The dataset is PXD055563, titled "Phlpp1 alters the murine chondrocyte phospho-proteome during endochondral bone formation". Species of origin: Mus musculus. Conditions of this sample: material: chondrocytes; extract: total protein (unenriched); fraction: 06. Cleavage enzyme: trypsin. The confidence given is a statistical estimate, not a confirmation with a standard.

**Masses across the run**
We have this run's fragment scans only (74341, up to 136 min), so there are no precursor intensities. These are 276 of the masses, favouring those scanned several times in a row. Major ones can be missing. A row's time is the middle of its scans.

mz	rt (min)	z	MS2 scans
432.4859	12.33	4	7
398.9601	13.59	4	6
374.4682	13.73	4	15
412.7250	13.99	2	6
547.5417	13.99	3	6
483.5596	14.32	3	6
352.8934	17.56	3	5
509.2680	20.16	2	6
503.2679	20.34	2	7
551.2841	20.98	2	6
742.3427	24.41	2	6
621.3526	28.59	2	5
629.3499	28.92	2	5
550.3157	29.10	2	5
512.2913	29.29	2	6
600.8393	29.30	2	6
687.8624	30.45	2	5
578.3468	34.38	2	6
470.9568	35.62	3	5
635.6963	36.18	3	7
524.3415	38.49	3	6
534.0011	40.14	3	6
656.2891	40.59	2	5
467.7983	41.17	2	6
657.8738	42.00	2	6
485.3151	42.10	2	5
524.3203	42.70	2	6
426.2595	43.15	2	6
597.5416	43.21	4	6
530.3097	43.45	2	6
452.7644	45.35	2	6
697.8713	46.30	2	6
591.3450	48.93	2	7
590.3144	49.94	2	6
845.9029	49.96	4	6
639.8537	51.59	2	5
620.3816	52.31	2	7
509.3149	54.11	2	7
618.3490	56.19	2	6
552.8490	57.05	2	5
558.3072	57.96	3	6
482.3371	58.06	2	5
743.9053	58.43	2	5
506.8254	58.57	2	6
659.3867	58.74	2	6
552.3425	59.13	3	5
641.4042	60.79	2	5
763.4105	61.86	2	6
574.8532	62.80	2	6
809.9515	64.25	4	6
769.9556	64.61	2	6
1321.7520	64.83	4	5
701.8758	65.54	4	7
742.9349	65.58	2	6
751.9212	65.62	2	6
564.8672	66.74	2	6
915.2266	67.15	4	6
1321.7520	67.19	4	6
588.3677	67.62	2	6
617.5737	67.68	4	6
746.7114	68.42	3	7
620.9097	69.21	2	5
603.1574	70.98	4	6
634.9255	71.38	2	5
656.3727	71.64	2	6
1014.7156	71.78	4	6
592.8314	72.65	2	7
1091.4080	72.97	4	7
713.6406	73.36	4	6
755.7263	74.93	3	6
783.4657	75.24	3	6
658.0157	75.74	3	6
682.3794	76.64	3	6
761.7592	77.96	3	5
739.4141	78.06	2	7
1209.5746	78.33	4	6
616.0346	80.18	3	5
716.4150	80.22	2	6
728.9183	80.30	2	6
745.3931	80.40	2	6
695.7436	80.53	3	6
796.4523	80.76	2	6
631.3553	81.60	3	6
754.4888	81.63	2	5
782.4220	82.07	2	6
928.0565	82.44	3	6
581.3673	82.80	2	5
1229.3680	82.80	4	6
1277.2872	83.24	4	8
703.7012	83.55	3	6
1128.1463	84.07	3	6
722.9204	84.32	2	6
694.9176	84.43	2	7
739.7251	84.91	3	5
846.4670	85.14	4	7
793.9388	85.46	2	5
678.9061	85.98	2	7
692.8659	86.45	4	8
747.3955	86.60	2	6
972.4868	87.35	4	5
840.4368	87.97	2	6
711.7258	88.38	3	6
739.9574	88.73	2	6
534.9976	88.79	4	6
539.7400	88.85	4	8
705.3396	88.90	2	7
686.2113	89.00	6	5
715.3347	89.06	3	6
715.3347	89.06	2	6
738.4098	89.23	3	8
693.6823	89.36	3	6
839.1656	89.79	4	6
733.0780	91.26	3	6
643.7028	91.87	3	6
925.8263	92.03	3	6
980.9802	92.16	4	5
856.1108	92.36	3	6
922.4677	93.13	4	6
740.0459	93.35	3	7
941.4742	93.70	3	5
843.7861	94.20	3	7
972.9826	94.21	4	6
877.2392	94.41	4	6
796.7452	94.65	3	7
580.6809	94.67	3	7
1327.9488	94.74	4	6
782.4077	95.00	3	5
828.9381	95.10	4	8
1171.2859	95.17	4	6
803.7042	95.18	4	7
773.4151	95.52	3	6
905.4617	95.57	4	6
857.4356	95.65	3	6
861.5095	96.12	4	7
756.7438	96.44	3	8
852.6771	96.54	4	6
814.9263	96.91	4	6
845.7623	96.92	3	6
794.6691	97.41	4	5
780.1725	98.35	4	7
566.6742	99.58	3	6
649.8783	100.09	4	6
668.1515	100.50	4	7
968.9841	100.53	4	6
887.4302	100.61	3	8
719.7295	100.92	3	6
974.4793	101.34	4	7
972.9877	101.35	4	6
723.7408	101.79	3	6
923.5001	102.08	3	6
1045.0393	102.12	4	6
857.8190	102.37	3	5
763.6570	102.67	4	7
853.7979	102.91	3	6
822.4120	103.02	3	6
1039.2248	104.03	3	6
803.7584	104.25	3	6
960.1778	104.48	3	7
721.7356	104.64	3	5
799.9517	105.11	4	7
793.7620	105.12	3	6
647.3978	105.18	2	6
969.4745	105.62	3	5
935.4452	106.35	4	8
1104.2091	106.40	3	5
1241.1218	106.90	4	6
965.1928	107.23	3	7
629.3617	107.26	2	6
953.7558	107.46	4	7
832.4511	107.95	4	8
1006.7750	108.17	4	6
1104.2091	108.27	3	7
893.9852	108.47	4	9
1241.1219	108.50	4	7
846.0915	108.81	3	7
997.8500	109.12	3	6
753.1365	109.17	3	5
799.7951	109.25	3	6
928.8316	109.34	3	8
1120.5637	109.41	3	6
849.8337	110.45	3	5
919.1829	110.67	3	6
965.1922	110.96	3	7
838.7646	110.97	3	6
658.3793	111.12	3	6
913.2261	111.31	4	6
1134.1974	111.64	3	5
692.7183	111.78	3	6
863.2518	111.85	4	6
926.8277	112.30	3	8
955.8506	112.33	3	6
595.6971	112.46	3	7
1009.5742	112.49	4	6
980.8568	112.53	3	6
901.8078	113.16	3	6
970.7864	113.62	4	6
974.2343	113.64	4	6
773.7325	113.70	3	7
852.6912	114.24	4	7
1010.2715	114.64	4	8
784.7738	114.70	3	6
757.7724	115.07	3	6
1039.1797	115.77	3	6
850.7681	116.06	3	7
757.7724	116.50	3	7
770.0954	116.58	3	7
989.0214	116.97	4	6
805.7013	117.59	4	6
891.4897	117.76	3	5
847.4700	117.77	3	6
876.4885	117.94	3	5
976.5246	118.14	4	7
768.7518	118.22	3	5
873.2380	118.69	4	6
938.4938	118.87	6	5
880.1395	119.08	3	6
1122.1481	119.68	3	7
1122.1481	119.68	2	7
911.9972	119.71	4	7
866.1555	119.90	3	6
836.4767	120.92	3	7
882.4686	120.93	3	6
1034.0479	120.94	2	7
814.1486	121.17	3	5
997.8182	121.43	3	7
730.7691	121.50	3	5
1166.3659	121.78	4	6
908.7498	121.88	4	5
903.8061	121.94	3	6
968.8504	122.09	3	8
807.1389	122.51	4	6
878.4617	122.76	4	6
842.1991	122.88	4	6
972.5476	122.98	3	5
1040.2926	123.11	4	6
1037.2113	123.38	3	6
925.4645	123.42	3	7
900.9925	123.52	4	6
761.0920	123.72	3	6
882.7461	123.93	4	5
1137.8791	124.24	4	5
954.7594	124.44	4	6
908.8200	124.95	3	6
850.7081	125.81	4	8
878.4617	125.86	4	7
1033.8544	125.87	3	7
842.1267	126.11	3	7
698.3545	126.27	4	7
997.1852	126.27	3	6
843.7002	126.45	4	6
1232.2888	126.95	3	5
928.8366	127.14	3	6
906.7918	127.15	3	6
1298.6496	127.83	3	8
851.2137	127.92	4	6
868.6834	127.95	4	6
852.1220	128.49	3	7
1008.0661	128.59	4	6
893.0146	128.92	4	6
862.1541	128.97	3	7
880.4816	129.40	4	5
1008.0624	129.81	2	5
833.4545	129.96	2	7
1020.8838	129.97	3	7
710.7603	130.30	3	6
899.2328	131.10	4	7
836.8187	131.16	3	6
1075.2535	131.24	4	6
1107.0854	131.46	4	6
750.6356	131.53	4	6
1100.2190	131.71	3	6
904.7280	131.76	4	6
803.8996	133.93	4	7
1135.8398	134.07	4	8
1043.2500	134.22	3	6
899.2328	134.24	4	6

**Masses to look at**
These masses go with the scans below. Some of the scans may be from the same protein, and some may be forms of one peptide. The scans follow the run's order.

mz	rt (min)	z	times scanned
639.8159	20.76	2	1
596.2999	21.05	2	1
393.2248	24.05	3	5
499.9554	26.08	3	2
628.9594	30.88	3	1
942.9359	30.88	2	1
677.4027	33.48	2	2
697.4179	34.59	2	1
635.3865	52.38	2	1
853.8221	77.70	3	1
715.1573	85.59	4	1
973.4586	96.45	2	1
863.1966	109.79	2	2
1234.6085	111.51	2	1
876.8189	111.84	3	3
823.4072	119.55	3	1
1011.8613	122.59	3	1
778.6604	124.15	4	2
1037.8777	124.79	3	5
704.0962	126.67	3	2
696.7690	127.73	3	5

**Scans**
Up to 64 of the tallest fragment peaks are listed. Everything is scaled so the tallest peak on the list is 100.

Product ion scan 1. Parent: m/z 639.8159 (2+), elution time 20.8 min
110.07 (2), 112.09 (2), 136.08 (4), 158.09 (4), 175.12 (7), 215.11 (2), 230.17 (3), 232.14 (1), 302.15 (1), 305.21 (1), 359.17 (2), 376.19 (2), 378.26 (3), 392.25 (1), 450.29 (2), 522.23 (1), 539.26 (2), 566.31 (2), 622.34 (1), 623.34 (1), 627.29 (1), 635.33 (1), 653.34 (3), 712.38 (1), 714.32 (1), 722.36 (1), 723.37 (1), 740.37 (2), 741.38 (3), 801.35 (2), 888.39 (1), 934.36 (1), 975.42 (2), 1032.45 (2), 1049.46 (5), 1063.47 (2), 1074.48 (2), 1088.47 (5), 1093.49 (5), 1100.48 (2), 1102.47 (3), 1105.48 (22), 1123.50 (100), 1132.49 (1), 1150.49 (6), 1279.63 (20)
Identified fragments:
m/z 175.12: y1 +R
m/z 232.14: y2 +G
m/z 376.19: y4 +GS
m/z 539.26: y5 +Y
m/z 392.25: b1 +[TMTpro]-S
m/z 566.31: b3 +SS
m/z 653.34: b4 +S
m/z 740.37: b5 +S
m/z 158.09: y1-NH3
m/z 215.11: y2-NH3
m/z 302.15: y3-NH3
m/z 359.17: y4-NH3
m/z 522.23: y5-NH3
m/z 635.33: b4-H2O
m/z 722.36: b5-H2O
m/z 712.38: a5
m/z 112.09: imm R-NH3
m/z 136.08: imm Y
m/z 305.21: intact tag
Best match: [TMTpro]-SSSSSYGSGR
Assignment confidence: confident
Source protein: Heterogeneous nuclear ribonucleoprotein A1 (Hnrnpa1, P49312)

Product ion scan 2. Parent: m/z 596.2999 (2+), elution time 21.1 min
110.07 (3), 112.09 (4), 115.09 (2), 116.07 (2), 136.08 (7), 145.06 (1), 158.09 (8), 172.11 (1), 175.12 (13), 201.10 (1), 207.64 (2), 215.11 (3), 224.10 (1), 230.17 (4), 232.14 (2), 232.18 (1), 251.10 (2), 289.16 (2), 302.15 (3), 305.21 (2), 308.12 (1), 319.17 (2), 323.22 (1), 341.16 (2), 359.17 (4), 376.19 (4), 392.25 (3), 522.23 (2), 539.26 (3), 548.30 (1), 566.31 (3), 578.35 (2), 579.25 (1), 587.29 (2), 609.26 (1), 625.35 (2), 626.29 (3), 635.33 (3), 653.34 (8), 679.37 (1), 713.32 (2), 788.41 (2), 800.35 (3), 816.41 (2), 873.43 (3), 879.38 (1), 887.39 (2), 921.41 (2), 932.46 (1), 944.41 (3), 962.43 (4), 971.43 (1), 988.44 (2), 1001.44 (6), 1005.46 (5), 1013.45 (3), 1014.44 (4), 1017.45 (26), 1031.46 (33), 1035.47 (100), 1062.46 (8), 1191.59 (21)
Against scan 1, this peptide measures about 87.03 Da lighter. The peaks in common include that scan's b1, b3, b4, y1, y2, y4 and y5.
Identified fragments:
m/z 175.12: y1 +R
m/z 232.14: y2 +G
m/z 319.17: y3 +S
m/z 376.19: y4 +G
m/z 539.26: y5 +Y
m/z 626.29: y6 +S
m/z 713.32: y7 +S
m/z 800.35: y8 +S
m/z 392.25: b1 +[TMTpro]-S
m/z 566.31: b3 +SS
m/z 653.34: b4 +S
m/z 816.41: b5 +Y
m/z 873.43: b6 +G
m/z 158.09: y1-NH3
m/z 215.11: y2-NH3
m/z 302.15: y3-NH3
m/z 359.17: y4-NH3
m/z 522.23: y5-NH3
m/z 609.26: y6-NH3
m/z 548.30: b3-H2O
m/z 635.33: b4-H2O
m/z 625.35: a4
m/z 788.41: a5
m/z 587.29: precursor-H2O^2
m/z 1191.59: precursor
m/z 308.12: int SYG
m/z 112.09: imm R-NH3
m/z 136.08: imm Y
m/z 305.21: intact tag
Best match: [TMTpro]-SSSSYGSGR
Assignment confidence: confident
Source protein: Heterogeneous nuclear ribonucleoprotein A1 (Hnrnpa1, P49312)

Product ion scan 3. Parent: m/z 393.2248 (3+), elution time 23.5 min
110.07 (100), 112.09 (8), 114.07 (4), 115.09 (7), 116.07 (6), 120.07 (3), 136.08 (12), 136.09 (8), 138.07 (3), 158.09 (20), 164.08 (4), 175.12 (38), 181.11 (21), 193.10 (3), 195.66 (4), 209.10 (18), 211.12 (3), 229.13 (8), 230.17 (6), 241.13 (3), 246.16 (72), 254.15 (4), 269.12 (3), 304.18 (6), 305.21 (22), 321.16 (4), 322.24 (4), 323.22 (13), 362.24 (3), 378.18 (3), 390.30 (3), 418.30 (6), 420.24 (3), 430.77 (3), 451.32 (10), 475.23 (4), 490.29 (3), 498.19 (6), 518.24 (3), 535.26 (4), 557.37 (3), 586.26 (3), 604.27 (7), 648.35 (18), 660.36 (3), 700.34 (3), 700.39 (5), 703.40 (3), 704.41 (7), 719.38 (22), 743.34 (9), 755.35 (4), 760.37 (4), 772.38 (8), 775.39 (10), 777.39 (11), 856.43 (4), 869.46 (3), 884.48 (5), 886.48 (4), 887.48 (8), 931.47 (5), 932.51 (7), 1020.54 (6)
Identified fragments:
m/z 175.12: y1 +R
m/z 246.16: y2 +A
m/z 475.23: y4 +ND
m/z 604.27: y5 +E
m/z 760.37: y6 +R
m/z 418.30: b1 +[TMTpro]-I
m/z 932.51: b5
m/z 158.09: y1-NH3
m/z 229.13: y2-NH3
m/z 586.26: y5-H2O
m/z 743.34: y6-NH3
m/z 557.37: b2-NH3
m/z 390.30: a1
m/z 112.09: imm R-NH3
m/z 305.21: intact tag
Best match: [TMTpro]-IRENDAR
Assignment confidence: confident
Source protein: Tropomodulin-3 (Tmod3, Q9JHJ0)

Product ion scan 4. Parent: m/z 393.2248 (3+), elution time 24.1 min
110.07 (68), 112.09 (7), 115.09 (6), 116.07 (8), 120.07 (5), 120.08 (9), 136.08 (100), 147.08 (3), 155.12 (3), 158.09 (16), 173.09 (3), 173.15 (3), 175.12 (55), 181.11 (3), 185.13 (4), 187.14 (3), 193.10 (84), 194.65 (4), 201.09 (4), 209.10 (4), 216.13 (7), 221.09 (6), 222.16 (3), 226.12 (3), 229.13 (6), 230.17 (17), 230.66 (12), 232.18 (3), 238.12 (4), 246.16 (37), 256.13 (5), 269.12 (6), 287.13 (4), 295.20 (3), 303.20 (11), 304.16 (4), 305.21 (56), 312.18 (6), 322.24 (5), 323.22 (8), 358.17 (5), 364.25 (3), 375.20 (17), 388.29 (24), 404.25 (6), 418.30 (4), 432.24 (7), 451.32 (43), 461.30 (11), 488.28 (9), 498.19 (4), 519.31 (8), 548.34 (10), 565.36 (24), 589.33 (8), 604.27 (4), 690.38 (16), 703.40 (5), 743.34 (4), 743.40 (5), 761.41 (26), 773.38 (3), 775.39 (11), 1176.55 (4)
Same precursor as scan 3. The peaks in common include scan 3's b1, y1, y2 and y5.
Identified fragments:
m/z 175.12: y1 +R
m/z 246.16: y2 +A
m/z 238.12: y4^2 +ND
m/z 604.27: y5 +E
m/z 418.30: b1 +[TMTpro]-I
m/z 158.09: y1-NH3
m/z 229.13: y2-NH3
m/z 743.34: y6-NH3
m/z 589.33: precursor^2
m/z 112.09: imm R-NH3
m/z 305.21: intact tag
Best match: [TMTpro]-IRENDAR
Assignment confidence: probable
Source protein: Tropomodulin-3 (Tmod3, Q9JHJ0)

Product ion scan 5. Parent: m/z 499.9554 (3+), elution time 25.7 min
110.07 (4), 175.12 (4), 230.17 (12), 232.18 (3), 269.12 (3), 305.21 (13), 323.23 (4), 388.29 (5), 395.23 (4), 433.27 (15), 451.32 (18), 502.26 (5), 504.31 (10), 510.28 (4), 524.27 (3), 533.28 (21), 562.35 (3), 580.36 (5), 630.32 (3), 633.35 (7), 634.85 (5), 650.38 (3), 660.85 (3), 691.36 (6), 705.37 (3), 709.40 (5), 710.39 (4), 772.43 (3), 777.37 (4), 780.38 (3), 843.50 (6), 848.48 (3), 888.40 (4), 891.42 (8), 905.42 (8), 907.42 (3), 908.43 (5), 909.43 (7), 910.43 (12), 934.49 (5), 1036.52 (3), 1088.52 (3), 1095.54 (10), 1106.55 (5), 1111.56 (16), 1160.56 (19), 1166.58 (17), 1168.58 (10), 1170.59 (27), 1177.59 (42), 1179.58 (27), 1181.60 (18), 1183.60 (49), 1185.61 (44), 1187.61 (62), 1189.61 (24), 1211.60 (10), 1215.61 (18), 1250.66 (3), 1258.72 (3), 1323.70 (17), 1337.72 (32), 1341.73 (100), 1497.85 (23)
Identified fragments:
m/z 451.32: y1 +K[TMTpro]
m/z 580.36: y2 +E
m/z 709.40: y3 +E
m/z 433.27: b1 +[TMTpro]-Q
m/z 504.31: b2 +A
m/z 633.35: b3 +E
m/z 395.23: b4^2 +R
m/z 524.27: b6^2 +EE
m/z 562.35: y2-H2O
m/z 848.48: y4-NH3
m/z 772.43: b4-NH3
m/z 1497.85: precursor
m/z 305.21: intact tag
Best match: [TMTpro]-QAEREEK[TMTpro]
Assignment confidence: probable
Source protein: Small nuclear ribonucleoprotein-associated protein B (Snrpb, P27048)

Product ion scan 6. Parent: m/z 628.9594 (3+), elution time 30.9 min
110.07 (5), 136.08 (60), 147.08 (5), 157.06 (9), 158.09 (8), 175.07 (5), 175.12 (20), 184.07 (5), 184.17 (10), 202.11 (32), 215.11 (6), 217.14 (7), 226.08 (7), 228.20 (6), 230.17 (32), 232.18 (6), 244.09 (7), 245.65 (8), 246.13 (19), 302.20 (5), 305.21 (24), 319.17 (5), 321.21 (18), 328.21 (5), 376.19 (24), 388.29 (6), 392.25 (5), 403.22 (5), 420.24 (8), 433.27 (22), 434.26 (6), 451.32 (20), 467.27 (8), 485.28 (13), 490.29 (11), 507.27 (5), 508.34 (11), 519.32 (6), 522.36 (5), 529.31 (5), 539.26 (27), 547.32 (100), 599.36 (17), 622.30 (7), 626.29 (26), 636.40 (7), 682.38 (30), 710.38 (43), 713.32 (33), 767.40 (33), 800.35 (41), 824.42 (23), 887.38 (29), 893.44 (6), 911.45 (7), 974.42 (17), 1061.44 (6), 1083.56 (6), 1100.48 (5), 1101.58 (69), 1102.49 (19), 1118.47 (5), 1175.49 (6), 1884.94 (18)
Against scan 1, the neutral mass is about 606.24 Da heavier. Shared peaks include that scan's y1, y4 and y5.
Identified fragments:
m/z 175.12: y1 +R
m/z 319.17: y3 +SG
m/z 376.19: y4 +G
m/z 539.26: y5 +Y
m/z 626.29: y6 +S
m/z 713.32: y7 +S
m/z 800.35: y8 +S
m/z 887.38: y9 +S
m/z 974.42: y10 +S
m/z 1061.44: y11 +S
m/z 1118.47: y12 +G
m/z 1175.49: y13 +G
m/z 433.27: b1 +[TMTpro]-Q
m/z 490.29: b2 +G
m/z 547.32: b3 +G
m/z 710.38: b4 +Y
m/z 767.40: b5 +G
m/z 824.42: b6 +G
m/z 911.45: b7 +S
m/z 158.09: y1-NH3
m/z 215.11: y2-NH3
m/z 529.31: b3-H2O
m/z 893.44: b7-H2O
m/z 519.32: a3
m/z 682.38: a4
m/z 147.08: int SS-CO
m/z 157.06: int SS-H2O
m/z 175.07: int SS
m/z 136.08: imm Y
m/z 305.21: intact tag
Best match: [TMTpro]-QGGYGGSSSSSSYGSGR
Assignment confidence: confident
Source protein: Heterogeneous nuclear ribonucleoprotein A1 (Hnrnpa1, P49312)

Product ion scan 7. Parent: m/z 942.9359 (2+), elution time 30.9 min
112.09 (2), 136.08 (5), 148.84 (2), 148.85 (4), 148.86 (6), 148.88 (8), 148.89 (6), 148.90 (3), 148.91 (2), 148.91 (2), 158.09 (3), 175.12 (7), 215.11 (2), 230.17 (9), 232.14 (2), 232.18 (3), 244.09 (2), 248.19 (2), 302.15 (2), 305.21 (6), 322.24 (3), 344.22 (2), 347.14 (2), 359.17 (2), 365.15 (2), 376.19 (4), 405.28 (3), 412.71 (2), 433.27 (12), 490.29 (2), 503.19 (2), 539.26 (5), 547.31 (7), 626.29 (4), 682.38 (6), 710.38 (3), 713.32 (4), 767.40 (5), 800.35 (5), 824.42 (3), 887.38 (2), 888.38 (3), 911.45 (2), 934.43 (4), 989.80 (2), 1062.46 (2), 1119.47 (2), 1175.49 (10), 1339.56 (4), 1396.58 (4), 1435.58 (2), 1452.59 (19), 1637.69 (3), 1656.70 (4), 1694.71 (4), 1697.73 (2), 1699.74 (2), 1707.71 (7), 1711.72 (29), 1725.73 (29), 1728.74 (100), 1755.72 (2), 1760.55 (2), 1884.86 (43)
Same neutral mass as scan 6, at another charge and at about the same time. Shared peaks include scan 6's y1, y4, y5, y6, y7, y8, y9 and y13.
Identified fragments:
m/z 175.12: y1 +R
m/z 232.14: y2 +G
m/z 376.19: y4 +GS
m/z 539.26: y5 +Y
m/z 626.29: y6 +S
m/z 713.32: y7 +S
m/z 800.35: y8 +S
m/z 887.38: y9 +S
m/z 1175.49: y13
m/z 1452.59: y16 +GGY
m/z 433.27: b1 +[TMTpro]-Q
m/z 490.29: b2 +G
m/z 547.31: b3 +G
m/z 710.38: b4 +Y
m/z 767.40: b5 +G
m/z 824.42: b6 +G
m/z 911.45: b7 +S
m/z 158.09: y1-NH3
m/z 215.11: y2-NH3
m/z 302.15: y3-NH3
m/z 359.17: y4-NH3
m/z 1435.58: y16-NH3
m/z 405.28: a1
m/z 682.38: a4
m/z 1884.86: precursor
m/z 365.15: int YGGS
m/z 112.09: imm R-NH3
m/z 136.08: imm Y
m/z 305.21: intact tag
Best match: [TMTpro]-QGGYGGSSSSSSYGSGR
Assignment confidence: confident
Source protein: Heterogeneous nuclear ribonucleoprotein A1 (Hnrnpa1, P49312)

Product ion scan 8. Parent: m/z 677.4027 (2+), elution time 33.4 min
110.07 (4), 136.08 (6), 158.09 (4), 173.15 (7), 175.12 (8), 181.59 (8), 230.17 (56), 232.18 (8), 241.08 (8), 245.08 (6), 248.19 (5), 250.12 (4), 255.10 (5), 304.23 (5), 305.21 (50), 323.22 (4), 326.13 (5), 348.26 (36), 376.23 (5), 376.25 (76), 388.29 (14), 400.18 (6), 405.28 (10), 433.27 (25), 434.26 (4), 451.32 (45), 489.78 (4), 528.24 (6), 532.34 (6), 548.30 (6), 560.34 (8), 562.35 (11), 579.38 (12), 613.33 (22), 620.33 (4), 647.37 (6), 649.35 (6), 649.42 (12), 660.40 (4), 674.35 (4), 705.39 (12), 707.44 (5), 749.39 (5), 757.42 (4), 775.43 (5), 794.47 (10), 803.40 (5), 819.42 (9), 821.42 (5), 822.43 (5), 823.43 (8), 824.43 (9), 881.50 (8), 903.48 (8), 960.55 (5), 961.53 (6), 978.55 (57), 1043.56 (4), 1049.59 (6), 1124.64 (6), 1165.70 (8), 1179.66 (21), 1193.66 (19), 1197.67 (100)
Identified fragments:
m/z 451.32: y1 +K[TMTpro]
m/z 579.38: y2 +Q
m/z 707.44: y3 +Q
m/z 794.47: y4 +S
m/z 881.50: y5 +S
m/z 978.55: y6 +P
m/z 489.78: y6^2
m/z 376.25: b1 +[TMTpro]-A
m/z 560.34: b3 +PS
m/z 647.37: b4 +S
m/z 775.43: b5 +Q
m/z 903.48: b6 +Q
m/z 562.35: y2-NH3
m/z 960.55: y6-H2O
m/z 961.53: y6-NH3
m/z 757.42: b5-H2O
m/z 348.26: a1
m/z 532.34: a3
m/z 400.18: int PSSQ
m/z 528.24: int PSSQQ
m/z 305.21: intact tag
Best match: [TMTpro]-APSSQQK[TMTpro]
Assignment confidence: confident
Source protein: Actin filament-associated protein 1 (Afap1, Q80YS6)

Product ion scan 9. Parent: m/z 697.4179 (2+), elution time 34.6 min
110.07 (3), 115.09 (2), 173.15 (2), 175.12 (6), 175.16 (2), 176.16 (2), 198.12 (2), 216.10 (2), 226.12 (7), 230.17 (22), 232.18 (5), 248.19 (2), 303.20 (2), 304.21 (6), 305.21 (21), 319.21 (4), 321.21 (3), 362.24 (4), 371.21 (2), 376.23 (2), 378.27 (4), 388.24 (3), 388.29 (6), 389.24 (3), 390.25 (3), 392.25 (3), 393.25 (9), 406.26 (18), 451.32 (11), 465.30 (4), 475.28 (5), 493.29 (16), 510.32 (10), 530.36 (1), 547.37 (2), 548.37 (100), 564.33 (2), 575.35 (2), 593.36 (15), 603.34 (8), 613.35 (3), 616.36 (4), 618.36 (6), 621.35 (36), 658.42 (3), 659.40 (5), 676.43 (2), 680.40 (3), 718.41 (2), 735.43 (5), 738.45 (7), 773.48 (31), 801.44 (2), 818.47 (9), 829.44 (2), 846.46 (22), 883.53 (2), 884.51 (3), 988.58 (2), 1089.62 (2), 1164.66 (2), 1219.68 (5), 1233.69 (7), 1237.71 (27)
Identified fragments:
m/z 451.32: y1 +K[TMTpro]
m/z 548.37: y2 +P
m/z 676.43: y3 +Q
m/z 773.48: y4 +P
m/z 988.58: y6 +SQ
m/z 406.26: b1 +[TMTpro]-T
m/z 493.29: b2 +S
m/z 621.35: b3 +Q
m/z 718.41: b4 +P
m/z 846.46: b5 +Q
m/z 530.36: y2-H2O
m/z 658.42: y3-H2O
m/z 659.40: y3-NH3
m/z 884.51: y5-NH3
m/z 475.28: b2-H2O
m/z 603.34: b3-H2O
m/z 829.44: b5-NH3
m/z 378.27: a1
m/z 465.30: a2
m/z 593.36: a3
m/z 818.47: a5
m/z 198.12: int QP-CO
m/z 216.10: int SQ
m/z 226.12: int QP
m/z 305.21: intact tag
Best match: [TMTpro]-TSQPQPK[TMTpro]
Assignment confidence: confident
Source protein: Uncharacterized protein C11orf98 homolog (Q9D937)

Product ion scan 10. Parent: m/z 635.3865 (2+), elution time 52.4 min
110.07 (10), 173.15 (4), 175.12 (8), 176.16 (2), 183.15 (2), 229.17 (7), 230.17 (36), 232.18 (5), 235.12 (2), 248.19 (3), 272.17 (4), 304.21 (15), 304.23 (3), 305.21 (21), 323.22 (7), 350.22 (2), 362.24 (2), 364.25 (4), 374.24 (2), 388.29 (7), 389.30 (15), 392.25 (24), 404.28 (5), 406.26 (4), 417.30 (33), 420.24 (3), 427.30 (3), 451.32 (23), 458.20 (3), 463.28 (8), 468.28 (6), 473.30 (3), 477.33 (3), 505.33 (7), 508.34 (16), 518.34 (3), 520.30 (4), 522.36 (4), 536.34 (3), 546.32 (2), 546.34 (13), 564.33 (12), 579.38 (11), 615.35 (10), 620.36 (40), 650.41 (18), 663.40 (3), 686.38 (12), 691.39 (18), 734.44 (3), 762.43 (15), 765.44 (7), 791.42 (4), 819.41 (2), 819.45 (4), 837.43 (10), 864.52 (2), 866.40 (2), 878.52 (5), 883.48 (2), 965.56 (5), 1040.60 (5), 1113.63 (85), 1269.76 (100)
Identified fragments:
m/z 451.32: y1 +K[TMTpro]
m/z 508.34: y2 +G
m/z 579.38: y3 +A
m/z 650.41: y4 +A
m/z 765.44: y5 +D
m/z 878.52: y6 +L
m/z 392.25: b1 +[TMTpro]-S
m/z 505.33: b2 +L
m/z 620.36: b3 +D
m/z 691.39: b4 +A
m/z 762.43: b5 +A
m/z 819.45: b6 +G
m/z 364.25: a1
m/z 477.33: a2
m/z 663.40: a4
m/z 734.44: a5
m/z 1269.76: precursor
m/z 305.21: intact tag
Best match: [TMTpro]-SLDAAGK[TMTpro]
Assignment confidence: confident
Source protein: Deoxynucleoside triphosphate triphosphohydrolase SAMHD1 (Samhd1, Q60710)

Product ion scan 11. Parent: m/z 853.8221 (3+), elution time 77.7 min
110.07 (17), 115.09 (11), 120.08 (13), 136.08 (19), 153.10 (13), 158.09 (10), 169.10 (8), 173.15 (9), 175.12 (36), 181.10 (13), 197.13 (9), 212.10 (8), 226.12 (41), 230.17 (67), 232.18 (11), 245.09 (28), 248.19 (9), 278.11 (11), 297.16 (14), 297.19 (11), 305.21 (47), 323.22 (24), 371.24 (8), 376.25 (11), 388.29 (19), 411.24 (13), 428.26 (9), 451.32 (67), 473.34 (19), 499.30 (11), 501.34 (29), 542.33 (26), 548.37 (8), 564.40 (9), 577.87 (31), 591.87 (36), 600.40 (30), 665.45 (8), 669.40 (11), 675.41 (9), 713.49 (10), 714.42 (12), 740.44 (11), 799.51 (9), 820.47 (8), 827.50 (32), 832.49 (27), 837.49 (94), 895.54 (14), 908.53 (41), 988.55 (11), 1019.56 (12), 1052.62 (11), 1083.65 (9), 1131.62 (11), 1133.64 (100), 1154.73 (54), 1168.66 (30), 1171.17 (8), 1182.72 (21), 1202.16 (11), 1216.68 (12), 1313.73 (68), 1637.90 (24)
Identified fragments:
m/z 175.12: y1 +R
m/z 371.24: y3 +PV
m/z 428.26: y4 +G
m/z 499.30: y5 +A
m/z 669.40: y7 +GL
m/z 740.44: y8 +A
m/z 837.49: y9 +P
m/z 908.53: y10 +A
m/z 1133.64: y12 +PQ
m/z 376.25: b1 +[TMTpro]-A
m/z 1083.65: b9
m/z 542.33: b9^2
m/z 1182.72: b10 +V
m/z 591.87: b10^2
m/z 158.09: y1-NH3
m/z 411.24: y4-NH3
m/z 820.47: y9-NH3
m/z 1019.56: y11-NH3
m/z 1216.68: y13-CH4SO
m/z 1313.73: y14-CH4SO
m/z 1637.90: y18-CH4SO
m/z 1154.73: a10
m/z 832.49: precursor-CH4SO^3
m/z 226.12: int PAG
m/z 297.16: int PQA
m/z 305.21: intact tag
Best match: [TMTpro]-AAGR[Dimethyl]GIPAGVPM[Oxidation]PQAPAGLAGPVR
Assignment confidence: likely
Next best: [TMTpro]-AAGR[Dimethyl]GIPAGVP[Oxidation]MPQAPAGLAGPVR (unlikely)
The peaks do not settle the modification site.
Source protein: Small nuclear ribonucleoprotein-associated protein B (Snrpb, P27048), if the peptide is right

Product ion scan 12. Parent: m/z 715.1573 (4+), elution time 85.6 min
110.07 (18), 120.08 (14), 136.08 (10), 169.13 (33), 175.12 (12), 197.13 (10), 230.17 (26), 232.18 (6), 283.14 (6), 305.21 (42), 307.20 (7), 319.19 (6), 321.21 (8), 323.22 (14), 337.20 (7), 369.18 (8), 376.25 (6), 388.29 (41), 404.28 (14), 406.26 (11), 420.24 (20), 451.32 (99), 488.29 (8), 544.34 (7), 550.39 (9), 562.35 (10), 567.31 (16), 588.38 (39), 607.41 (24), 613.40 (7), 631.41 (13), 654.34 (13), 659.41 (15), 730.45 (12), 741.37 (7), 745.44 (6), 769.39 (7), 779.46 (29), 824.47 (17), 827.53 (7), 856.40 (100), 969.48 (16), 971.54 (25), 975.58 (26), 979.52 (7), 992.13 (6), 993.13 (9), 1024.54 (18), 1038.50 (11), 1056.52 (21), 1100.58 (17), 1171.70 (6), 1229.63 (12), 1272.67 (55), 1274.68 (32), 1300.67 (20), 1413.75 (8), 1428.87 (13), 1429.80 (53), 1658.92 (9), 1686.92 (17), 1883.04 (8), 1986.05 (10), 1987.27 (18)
Identified fragments:
m/z 451.32: y1 +K[TMTpro]
m/z 550.39: y2 +V
m/z 607.41: y3 +G
m/z 779.46: y5 +GD
m/z 975.58: y7 +PV
m/z 488.29: y7^2
m/z 1171.70: y9 +PV
m/z 420.24: b1 +[TMTpro]-D
m/z 567.31: b2 +F
m/z 654.34: b3 +S
m/z 741.37: b4 +S
m/z 856.40: b5 +D
m/z 969.48: b6 +L
m/z 1056.52: b7 +S
m/z 1686.92: b10 +PTK[TMTpro]
m/z 1883.04: b12 +PV
m/z 1038.50: b7-H2O
m/z 1658.92: a10
m/z 369.18: int PVGD
m/z 613.40: int PTK[TMTpro]-H2O
m/z 631.41: int PTK[TMTpro]
m/z 827.53: int PTK[TMTpro]PV
m/z 120.08: imm F
m/z 305.21: intact tag
Best match: [TMTpro]-DFSSDLSPTK[TMTpro]PVPVGDGVK[TMTpro]
Assignment confidence: confident
Source protein: T-box transcription factor TBX15 (Tbx15, O70306)

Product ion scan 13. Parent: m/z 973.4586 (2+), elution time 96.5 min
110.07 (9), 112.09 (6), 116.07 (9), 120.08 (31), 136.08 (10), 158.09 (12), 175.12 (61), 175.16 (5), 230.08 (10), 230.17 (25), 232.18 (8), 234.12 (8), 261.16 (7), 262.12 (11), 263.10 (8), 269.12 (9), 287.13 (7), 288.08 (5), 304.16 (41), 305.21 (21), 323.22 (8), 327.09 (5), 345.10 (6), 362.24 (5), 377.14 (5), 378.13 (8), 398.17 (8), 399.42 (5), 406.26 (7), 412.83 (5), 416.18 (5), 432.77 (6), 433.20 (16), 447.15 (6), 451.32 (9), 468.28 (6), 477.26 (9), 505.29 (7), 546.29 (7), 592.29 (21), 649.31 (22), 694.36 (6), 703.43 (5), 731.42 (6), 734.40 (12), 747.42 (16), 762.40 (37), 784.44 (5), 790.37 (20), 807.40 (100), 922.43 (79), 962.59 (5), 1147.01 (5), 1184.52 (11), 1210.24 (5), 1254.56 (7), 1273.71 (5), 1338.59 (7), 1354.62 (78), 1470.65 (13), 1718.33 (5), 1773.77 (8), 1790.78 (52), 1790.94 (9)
Identified fragments:
m/z 175.12: y1 +R
m/z 304.16: y2 +E
m/z 433.20: y3 +E
m/z 546.29: y4 +I
m/z 807.40: y6 +NF
m/z 922.43: y7 +D
m/z 1184.52: y9 +FD
m/z 1354.62: y11 +GI
m/z 362.24: b1 +[TMTpro]-G
m/z 477.26: b2 +D
m/z 592.29: b3 +D
m/z 649.31: b4 +G
m/z 762.40: b5 +I
m/z 158.09: y1-NH3
m/z 287.13: y2-NH3
m/z 416.18: y3-NH3
m/z 790.37: y6-NH3
m/z 734.40: a5
m/z 230.08: int DN
m/z 234.12: int NF-CO
m/z 261.16: int IF
m/z 262.12: int NF
m/z 263.10: int FD
m/z 288.08: int DDG
m/z 345.10: int DDN
m/z 377.14: int DNF
m/z 378.13: int FDD
m/z 112.09: imm R-NH3
m/z 120.08: imm F
m/z 305.21: intact tag
Best match: [TMTpro]-GDDGIFDDNFIEER
Assignment confidence: confident
Source protein: Sorting nexin-3 (Snx3, O70492)

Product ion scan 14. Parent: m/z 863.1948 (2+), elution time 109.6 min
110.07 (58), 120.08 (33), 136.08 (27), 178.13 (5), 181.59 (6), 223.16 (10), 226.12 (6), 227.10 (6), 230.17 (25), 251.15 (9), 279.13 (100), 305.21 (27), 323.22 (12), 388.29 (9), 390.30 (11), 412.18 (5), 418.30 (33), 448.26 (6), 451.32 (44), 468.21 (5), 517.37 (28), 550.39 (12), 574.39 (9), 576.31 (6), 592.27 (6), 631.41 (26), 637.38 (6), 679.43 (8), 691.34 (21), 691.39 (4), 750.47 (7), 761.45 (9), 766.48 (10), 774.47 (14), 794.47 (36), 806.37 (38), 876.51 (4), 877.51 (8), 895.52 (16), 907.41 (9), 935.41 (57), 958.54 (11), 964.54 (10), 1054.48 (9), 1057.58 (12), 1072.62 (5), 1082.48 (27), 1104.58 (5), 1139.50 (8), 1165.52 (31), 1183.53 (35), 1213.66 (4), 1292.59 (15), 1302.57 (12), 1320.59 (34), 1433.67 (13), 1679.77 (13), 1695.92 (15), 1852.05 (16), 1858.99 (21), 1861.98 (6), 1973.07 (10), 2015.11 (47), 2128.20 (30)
Identified fragments: no assignments
Best match: none found

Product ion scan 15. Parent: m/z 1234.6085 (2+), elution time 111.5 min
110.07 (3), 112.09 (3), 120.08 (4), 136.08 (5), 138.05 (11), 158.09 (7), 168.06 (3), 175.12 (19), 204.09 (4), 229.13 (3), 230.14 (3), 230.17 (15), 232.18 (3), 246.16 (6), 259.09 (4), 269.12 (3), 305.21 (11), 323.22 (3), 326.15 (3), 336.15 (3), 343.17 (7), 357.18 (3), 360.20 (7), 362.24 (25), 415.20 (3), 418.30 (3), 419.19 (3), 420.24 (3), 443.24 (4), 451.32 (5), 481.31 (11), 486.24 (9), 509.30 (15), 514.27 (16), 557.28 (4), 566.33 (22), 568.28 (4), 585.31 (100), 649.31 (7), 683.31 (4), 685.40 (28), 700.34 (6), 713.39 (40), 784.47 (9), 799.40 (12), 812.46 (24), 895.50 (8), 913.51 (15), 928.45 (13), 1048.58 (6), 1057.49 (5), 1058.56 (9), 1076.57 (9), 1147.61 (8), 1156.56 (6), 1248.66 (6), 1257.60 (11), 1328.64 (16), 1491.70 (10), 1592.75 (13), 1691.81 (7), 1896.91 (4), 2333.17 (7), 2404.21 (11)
Identified fragments:
m/z 175.12: y1 +R
m/z 246.16: y2 +A
m/z 360.20: y3 +N
m/z 649.31: y6 +AAM[Oxidation]
m/z 362.24: b1 +[TMTpro]-G
m/z 509.30: b2 +F
m/z 566.33: b3 +G
m/z 713.39: b4 +F
m/z 812.46: b5 +V
m/z 913.51: b6 +T
m/z 1076.57: b7 +Y
m/z 1147.61: b8 +A
m/z 1248.66: b9 +T
m/z 158.09: y1-NH3
m/z 229.13: y2-NH3
m/z 343.17: y3-NH3
m/z 443.24: y4-CH4SO
m/z 514.27: y5-CH4SO
m/z 585.31: y6-CH4SO
m/z 700.34: y7-CH4SO
m/z 799.40: y8-CH4SO
m/z 928.45: y9-CH4SO
m/z 1057.49: y10-CH4SO
m/z 1156.56: y11-CH4SO
m/z 1257.60: y12-CH4SO
m/z 1328.64: y13-CH4SO
m/z 1491.70: y14-CH4SO
m/z 1592.75: y15-CH4SO
m/z 1691.81: y16-CH4SO
m/z 895.50: b6-H2O
m/z 1058.56: b7-H2O
m/z 481.31: a2
m/z 685.40: a4
m/z 784.47: a5
m/z 1048.58: a7
m/z 336.15: int TYA
m/z 112.09: imm R-NH3
m/z 120.08: imm F
m/z 136.08: imm Y
m/z 305.21: intact tag
Best match: [TMTpro]-GFGFVTYATVEEVDAAM[Oxidation]NAR
Assignment confidence: confident
Source protein: Heterogeneous nuclear ribonucleoprotein A1 (Hnrnpa1, P49312)

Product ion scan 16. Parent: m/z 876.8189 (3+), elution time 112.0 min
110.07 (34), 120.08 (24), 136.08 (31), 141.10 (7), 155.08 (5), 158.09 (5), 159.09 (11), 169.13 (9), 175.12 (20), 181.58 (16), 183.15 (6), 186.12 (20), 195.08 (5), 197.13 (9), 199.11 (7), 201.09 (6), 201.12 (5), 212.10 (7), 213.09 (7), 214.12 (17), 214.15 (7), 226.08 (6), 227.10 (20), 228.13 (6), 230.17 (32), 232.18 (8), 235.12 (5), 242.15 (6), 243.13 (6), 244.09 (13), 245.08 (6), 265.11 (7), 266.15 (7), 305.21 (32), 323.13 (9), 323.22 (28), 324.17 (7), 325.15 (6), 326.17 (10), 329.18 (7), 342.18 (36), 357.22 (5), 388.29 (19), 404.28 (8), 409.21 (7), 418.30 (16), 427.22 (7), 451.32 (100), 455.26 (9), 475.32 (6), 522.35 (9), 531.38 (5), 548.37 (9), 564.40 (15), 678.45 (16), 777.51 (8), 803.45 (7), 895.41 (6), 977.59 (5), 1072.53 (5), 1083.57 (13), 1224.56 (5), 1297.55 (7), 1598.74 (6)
Identified fragments:
m/z 451.32: y1 +K[TMTpro]
m/z 564.40: y2 +L
m/z 678.45: y3 +N
m/z 777.51: y4 +V
m/z 977.59: y6 +AE
m/z 214.12: b2 +NV
m/z 342.18: b3 +Q
m/z 455.26: b4 +L
m/z 324.17: b3-H2O
m/z 325.15: b3-NH3
m/z 186.12: a2
m/z 326.17: int PEV
m/z 329.18: int TIN
m/z 427.22: int PEVT
m/z 305.21: intact tag
Best match: NVQLPEVTINEETALAEVNLK[TMTpro]
Assignment confidence: probable
Source protein: Exosome complex component RRP43 (Exosc8, Q9D753)

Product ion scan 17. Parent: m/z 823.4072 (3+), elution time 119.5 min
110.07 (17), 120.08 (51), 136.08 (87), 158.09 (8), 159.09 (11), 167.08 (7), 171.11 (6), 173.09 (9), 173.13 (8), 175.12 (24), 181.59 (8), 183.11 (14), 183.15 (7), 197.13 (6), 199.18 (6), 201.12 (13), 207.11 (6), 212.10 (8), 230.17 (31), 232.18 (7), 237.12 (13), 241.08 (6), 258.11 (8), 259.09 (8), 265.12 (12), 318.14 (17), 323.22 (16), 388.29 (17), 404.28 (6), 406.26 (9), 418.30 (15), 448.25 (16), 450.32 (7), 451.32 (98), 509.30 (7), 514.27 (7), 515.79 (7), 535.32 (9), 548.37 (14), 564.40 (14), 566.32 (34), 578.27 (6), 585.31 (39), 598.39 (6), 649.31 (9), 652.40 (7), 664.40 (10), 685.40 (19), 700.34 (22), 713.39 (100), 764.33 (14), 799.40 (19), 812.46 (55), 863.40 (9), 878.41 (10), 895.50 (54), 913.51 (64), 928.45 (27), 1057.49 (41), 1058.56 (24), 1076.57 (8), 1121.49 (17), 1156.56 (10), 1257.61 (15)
Same neutral mass as scan 15, in a different charge state, but 8 min later. Recurring here: scan 15's b2, b3, b4, b5, b6, b7, y1 and y6.
Identified fragments:
m/z 175.12: y1 +R
m/z 578.27: y5
m/z 649.31: y6 +A
m/z 764.33: y7 +D
m/z 863.40: y8 +V
m/z 1121.49: y10 +EE
m/z 878.41: y16^2
m/z 509.30: b2 +[TMTpro]-GF
m/z 566.32: b3 +G
m/z 713.39: b4 +F
m/z 812.46: b5 +V
m/z 913.51: b6 +T
m/z 1076.57: b7 +Y
m/z 158.09: y1-NH3
m/z 514.27: y5-CH4SO
m/z 585.31: y6-CH4SO
m/z 700.34: y7-CH4SO
m/z 799.40: y8-CH4SO
m/z 928.45: y9-CH4SO
m/z 1057.49: y10-CH4SO
m/z 1156.56: y11-CH4SO
m/z 1257.61: y12-CH4SO
m/z 895.50: b6-H2O
m/z 1058.56: b7-H2O
m/z 685.40: a4
m/z 173.09: int AT
m/z 173.13: int VT-CO
m/z 183.11: int VT-H2O
m/z 201.12: int VT
m/z 237.12: int TY-CO
m/z 241.08: int EE-H2O
m/z 258.11: int DAA
m/z 259.09: int EE
m/z 265.12: int TY
m/z 120.08: imm F
m/z 136.08: imm Y
Best match: [TMTpro]-GFGFVTYATVEEVDAAM[Oxidation]NAR
Assignment confidence: confident
Source protein: Heterogeneous nuclear ribonucleoprotein A1 (Hnrnpa1, P49312)

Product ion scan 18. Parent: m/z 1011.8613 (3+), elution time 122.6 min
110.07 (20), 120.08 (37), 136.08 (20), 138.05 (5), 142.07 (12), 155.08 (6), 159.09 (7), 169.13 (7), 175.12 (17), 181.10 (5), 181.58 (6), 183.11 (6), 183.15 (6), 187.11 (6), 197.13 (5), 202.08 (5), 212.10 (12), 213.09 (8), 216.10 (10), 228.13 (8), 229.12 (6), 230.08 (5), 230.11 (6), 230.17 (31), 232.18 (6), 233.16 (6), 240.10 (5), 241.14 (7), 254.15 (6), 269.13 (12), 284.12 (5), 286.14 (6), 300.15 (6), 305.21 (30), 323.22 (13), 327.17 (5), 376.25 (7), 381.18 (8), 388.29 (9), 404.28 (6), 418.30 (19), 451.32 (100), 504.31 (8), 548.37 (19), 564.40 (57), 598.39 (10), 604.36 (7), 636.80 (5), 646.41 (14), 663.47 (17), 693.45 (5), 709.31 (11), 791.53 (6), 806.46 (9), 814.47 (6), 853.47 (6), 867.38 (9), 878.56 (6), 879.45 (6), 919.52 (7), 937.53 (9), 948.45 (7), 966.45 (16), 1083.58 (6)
Identified fragments:
m/z 451.32: y1 +K[TMTpro]
m/z 564.40: y2 +I
m/z 663.47: y3 +V
m/z 791.53: y4 +Q
m/z 878.56: y5 +S
m/z 867.38: b9
m/z 966.45: b10 +V
m/z 948.45: b10-H2O
m/z 228.13: a3
m/z 284.12: int PGE
m/z 286.14: int ADV
m/z 300.15: int IAD
m/z 381.18: int PPGE
m/z 120.08: imm F
m/z 305.21: intact tag
Best match: TGPPGEEAQVTSQFIADVVDNSQVIK[TMTpro]
Assignment confidence: probable
Source protein: Exosome complex component RRP43 (Exosc8, Q9D753)

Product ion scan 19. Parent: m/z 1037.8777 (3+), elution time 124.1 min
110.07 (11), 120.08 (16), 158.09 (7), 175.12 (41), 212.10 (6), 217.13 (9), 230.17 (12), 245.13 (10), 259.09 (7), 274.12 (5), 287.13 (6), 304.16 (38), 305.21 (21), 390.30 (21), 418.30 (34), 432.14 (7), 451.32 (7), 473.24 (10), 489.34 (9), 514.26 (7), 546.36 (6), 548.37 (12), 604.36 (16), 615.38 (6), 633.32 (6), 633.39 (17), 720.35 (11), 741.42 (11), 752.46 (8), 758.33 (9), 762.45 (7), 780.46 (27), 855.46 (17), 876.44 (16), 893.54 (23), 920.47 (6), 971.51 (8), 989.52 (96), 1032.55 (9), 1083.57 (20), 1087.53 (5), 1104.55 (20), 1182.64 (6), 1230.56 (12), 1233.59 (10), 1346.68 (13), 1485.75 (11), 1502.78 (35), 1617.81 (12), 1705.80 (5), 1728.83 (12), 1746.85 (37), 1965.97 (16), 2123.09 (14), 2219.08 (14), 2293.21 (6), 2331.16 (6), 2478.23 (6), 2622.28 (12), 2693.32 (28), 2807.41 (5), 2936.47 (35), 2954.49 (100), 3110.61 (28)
Identified fragments:
m/z 175.12: y1 +R
m/z 304.16: y2 +E
m/z 633.32: y5 +SLE
m/z 720.35: y6 +S
m/z 876.44: y8 +GV
m/z 989.52: y9 +L
m/z 1104.55: y10 +D
m/z 1233.59: y11 +E
m/z 1346.68: y12 +L
m/z 1502.78: y13 +R
m/z 1617.81: y14 +D
m/z 1746.85: y15 +E
m/z 2219.08: y19
m/z 418.30: b1 +[TMTpro]-I
m/z 489.34: b2 +A
m/z 546.36: b3 +G
m/z 633.39: b4 +S
m/z 780.46: b5 +F
m/z 893.54: b6 +L
m/z 2123.09: b16
m/z 2293.21: b18 +LG
m/z 158.09: y1-NH3
m/z 287.13: y2-NH3
m/z 971.51: y9-H2O
m/z 1087.53: y10-NH3
m/z 1485.75: y13-NH3
m/z 1728.83: y15-H2O
m/z 615.38: b4-H2O
m/z 762.45: b5-H2O
m/z 390.30: a1
m/z 752.46: a5
m/z 217.13: int PF-CO
m/z 245.13: int PF
m/z 259.09: int EE
m/z 473.24: int PFLD
m/z 514.26: int EDRL
m/z 120.08: imm F
m/z 305.21: intact tag
Best match: [TMTpro]-IAGSFLPFLDEDRLEDLGVSSLEER
Assignment confidence: confident
Source protein: Deoxynucleoside triphosphate triphosphohydrolase SAMHD1 (Samhd1, Q60710)

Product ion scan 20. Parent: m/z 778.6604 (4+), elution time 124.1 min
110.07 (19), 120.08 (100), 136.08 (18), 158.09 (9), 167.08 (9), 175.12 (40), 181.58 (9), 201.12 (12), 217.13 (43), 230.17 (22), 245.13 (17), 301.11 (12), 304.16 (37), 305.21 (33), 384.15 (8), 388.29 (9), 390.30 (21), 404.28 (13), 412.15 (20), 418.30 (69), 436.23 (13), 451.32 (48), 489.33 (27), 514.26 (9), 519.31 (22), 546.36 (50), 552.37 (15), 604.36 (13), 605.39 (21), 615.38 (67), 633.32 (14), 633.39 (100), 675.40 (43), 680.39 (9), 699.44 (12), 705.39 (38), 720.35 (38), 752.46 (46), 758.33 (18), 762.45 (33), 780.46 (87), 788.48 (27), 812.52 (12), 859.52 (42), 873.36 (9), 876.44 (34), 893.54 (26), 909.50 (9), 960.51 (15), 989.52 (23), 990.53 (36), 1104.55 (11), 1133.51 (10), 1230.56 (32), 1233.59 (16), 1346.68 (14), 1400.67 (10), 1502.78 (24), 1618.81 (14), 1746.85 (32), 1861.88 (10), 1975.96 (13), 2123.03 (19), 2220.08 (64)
Same neutral mass as scan 19, at another charge and at about the same time. Recurring here: scan 19's y6, y8, y9, y10, y11, y12, y13 and y15.
Identified fragments:
m/z 175.12: y1 +R
m/z 304.16: y2 +E
m/z 633.32: y5 +SLE
m/z 720.35: y6 +S
m/z 876.44: y8 +GV
m/z 989.52: y9 +L
m/z 1104.55: y10 +D
m/z 1233.59: y11 +E
m/z 1346.68: y12 +L
m/z 1502.78: y13 +R
m/z 1746.85: y15 +ED
m/z 1861.88: y16 +D
m/z 418.30: b1 +[TMTpro]-I
m/z 489.33: b2 +A
m/z 546.36: b3 +G
m/z 633.39: b4 +S
m/z 780.46: b5 +F
m/z 893.54: b6 +L
m/z 158.09: y1-NH3
m/z 615.38: b4-H2O
m/z 762.45: b5-H2O
m/z 390.30: a1
m/z 605.39: a4
m/z 752.46: a5
m/z 201.12: int SL
m/z 217.13: int PF-CO
m/z 245.13: int PF
m/z 514.26: int EDRL
m/z 120.08: imm F
m/z 305.21: intact tag
Best match: [TMTpro]-IAGSFLPFLDEDRLEDLGVSSLEER
Assignment confidence: confident
Source protein: Deoxynucleoside triphosphate triphosphohydrolase SAMHD1 (Samhd1, Q60710)
Another precursor seems to contribute: [TMTpro]-VEAAIALQVLISNQEK[TMTpro]/3 at m/z 778.80, with y1 451.32, b3 604.36, b4 675.40, b5 788.48, b6 859.52, y5 909.50

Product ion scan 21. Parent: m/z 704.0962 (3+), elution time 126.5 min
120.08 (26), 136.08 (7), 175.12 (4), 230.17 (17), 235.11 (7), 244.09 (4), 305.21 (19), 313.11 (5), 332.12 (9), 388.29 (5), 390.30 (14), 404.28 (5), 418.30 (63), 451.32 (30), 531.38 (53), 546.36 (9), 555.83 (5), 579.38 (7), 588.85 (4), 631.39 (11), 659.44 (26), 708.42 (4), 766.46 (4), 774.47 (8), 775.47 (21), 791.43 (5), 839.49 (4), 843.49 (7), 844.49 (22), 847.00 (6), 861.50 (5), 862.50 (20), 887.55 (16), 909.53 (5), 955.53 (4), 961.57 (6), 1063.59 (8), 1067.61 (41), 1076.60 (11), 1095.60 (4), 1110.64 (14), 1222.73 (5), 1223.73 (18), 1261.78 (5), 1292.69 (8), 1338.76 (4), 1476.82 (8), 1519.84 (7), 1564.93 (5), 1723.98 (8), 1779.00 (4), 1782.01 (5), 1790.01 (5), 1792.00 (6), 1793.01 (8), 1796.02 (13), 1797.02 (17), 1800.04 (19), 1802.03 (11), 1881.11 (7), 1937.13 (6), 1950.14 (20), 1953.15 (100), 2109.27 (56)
Identified fragments: no assignments
Best match: unidentified

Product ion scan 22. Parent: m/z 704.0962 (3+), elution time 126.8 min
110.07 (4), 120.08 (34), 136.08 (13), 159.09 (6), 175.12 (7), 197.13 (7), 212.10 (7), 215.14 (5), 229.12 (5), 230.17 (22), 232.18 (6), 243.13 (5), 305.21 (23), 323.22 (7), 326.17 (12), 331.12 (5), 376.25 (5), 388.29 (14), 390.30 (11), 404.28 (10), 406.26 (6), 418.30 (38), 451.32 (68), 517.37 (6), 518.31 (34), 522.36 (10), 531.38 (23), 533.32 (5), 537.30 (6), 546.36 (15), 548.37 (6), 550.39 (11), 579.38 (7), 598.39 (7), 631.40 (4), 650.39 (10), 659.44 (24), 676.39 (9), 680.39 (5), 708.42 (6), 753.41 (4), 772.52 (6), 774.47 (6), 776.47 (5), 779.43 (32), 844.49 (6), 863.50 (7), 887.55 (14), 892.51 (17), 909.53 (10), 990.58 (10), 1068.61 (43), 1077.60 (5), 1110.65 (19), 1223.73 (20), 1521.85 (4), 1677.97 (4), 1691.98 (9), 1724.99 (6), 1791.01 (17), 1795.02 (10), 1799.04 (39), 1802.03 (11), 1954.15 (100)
Identified fragments:
m/z 451.32: y1 +K[TMTpro]
m/z 522.36: y2 +A
m/z 579.38: y3 +G
m/z 1110.65: y8
m/z 1223.73: y9 +L
m/z 418.30: b1 +[TMTpro]-I
m/z 546.36: b2 +Q
m/z 659.44: b3 +L
m/z 772.52: b4 +L
m/z 887.55: b5 +D
m/z 390.30: a1
m/z 326.17: int DLP
m/z 305.21: intact tag
Best match: [TMTpro]-IQLLDLPGIIEGAK[TMTpro] + a sodium ion in place of a proton (+21.982 Da) (site open)
Assignment confidence: probable
Source protein: Developmentally-regulated GTP-binding protein 1 (Drg1, P32233)

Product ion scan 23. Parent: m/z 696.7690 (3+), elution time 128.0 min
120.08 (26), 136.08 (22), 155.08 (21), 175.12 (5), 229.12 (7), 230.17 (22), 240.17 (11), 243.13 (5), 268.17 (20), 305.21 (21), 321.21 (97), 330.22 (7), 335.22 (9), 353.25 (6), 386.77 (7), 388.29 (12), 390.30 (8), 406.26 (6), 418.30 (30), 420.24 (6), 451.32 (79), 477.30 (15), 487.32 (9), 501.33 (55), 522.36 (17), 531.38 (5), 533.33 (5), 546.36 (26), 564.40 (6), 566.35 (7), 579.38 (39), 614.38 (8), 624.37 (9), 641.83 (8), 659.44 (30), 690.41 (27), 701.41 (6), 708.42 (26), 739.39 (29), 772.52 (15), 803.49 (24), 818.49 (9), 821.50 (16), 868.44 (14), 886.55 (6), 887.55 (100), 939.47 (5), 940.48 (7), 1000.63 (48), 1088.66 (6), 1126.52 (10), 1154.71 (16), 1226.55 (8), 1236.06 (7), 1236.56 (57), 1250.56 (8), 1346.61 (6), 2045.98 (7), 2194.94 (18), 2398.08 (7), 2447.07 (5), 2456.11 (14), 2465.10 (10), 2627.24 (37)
Relative to scan 22, this peptide measures about 21.98 Da lighter. The peaks in common include scan 22's b1, b2, b3, b4, b5, y1, y2 and y3. Moved by the same mass: scan 22's y8 to 1088.66.
Identified fragments:
m/z 451.32: y1 +K[TMTpro]
m/z 522.36: y2 +A
m/z 579.38: y3 +G
m/z 708.42: y4 +E
m/z 821.50: y5 +I
m/z 1088.66: y8 +PGI
m/z 418.30: b1 +[TMTpro]-I
m/z 546.36: b2 +Q
m/z 659.44: b3 +L
m/z 772.52: b4 +L
m/z 887.55: b5 +D
m/z 1000.63: b6 +L
m/z 1154.71: b8 +PG
m/z 690.41: y4-H2O
m/z 803.49: y5-H2O
m/z 390.30: a1
m/z 155.08: int PG
m/z 229.12: int LD
m/z 243.13: int IE
m/z 268.17: int LPG
m/z 305.21: intact tag
Best match: [TMTpro]-IQLLDLPGIIEGAK[TMTpro]
Assignment confidence: confident
Source protein: Developmentally-regulated GTP-binding protein 1 (Drg1, P32233)

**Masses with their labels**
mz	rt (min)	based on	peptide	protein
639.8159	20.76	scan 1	[TMTpro]-SSSSSYGSGR	Hnrnpa1
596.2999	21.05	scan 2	[TMTpro]-SSSSYGSGR	Hnrnpa1
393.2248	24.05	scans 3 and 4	[TMTpro]-IRENDAR	Tmod3
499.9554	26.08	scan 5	[TMTpro]-QAEREEK[TMTpro]	Snrpb
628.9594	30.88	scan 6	[TMTpro]-QGGYGGSSSSSSYGSGR	Hnrnpa1
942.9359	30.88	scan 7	[TMTpro]-QGGYGGSSSSSSYGSGR	Hnrnpa1
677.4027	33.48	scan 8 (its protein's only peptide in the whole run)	[TMTpro]-APSSQQK[TMTpro]	Afap1 (rests on one peptide)
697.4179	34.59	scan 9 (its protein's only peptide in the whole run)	[TMTpro]-TSQPQPK[TMTpro]	Uncharacterized protein C11orf98 homolog (Q9D937) (rests on one peptide)
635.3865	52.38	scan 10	[TMTpro]-SLDAAGK[TMTpro]	Samhd1
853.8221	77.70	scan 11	[TMTpro]-AAGR[Dimethyl]GIPAGVPM[Oxidation]PQAPAGLAGPVR (uncertain)	Snrpb, if the peptide is right
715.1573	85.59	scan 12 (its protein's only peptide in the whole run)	[TMTpro]-DFSSDLSPTK[TMTpro]PVPVGDGVK[TMTpro]	Tbx15 (rests on one peptide)
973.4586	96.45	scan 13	[TMTpro]-GDDGIFDDNFIEER	Snx3
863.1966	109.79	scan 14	no label	-
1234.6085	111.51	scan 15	[TMTpro]-GFGFVTYATVEEVDAAM[Oxidation]NAR	Hnrnpa1
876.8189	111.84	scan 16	NVQLPEVTINEETALAEVNLK[TMTpro]	Exosc8
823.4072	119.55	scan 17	[TMTpro]-GFGFVTYATVEEVDAAM[Oxidation]NAR	Hnrnpa1
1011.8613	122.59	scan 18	TGPPGEEAQVTSQFIADVVDNSQVIK[TMTpro]	Exosc8
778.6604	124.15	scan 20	[TMTpro]-IAGSFLPFLDEDRLEDLGVSSLEER	Samhd1
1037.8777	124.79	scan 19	[TMTpro]-IAGSFLPFLDEDRLEDLGVSSLEER	Samhd1
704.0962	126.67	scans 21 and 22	[TMTpro]-IQLLDLPGIIEGAK[TMTpro], carrying a sodium ion in place of a proton (+21.982 Da) at an undetermined site	Drg1
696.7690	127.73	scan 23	[TMTpro]-IQLLDLPGIIEGAK[TMTpro]	Drg1

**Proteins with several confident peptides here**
- Scans 1, 2, 6, 7, 15 and 17: 4 peptides of Heterogeneous nuclear ribonucleoprotein A1 (Hnrnpa1, P49312). These scans cover residues 56-75 and 302-318 of its 320 residues.
- Scans 10, 19 and 20: 2 peptides of Deoxynucleoside triphosphate triphosphohydrolase SAMHD1 (Samhd1, Q60710). These scans cover residues 105-129 and 603-609 of its 658 residues.
- Scans 16 and 18: 2 peptides of Exosome complex component RRP43 (Exosc8, Q9D753). These scans cover residues 95-120 and 162-182 of its 276 residues.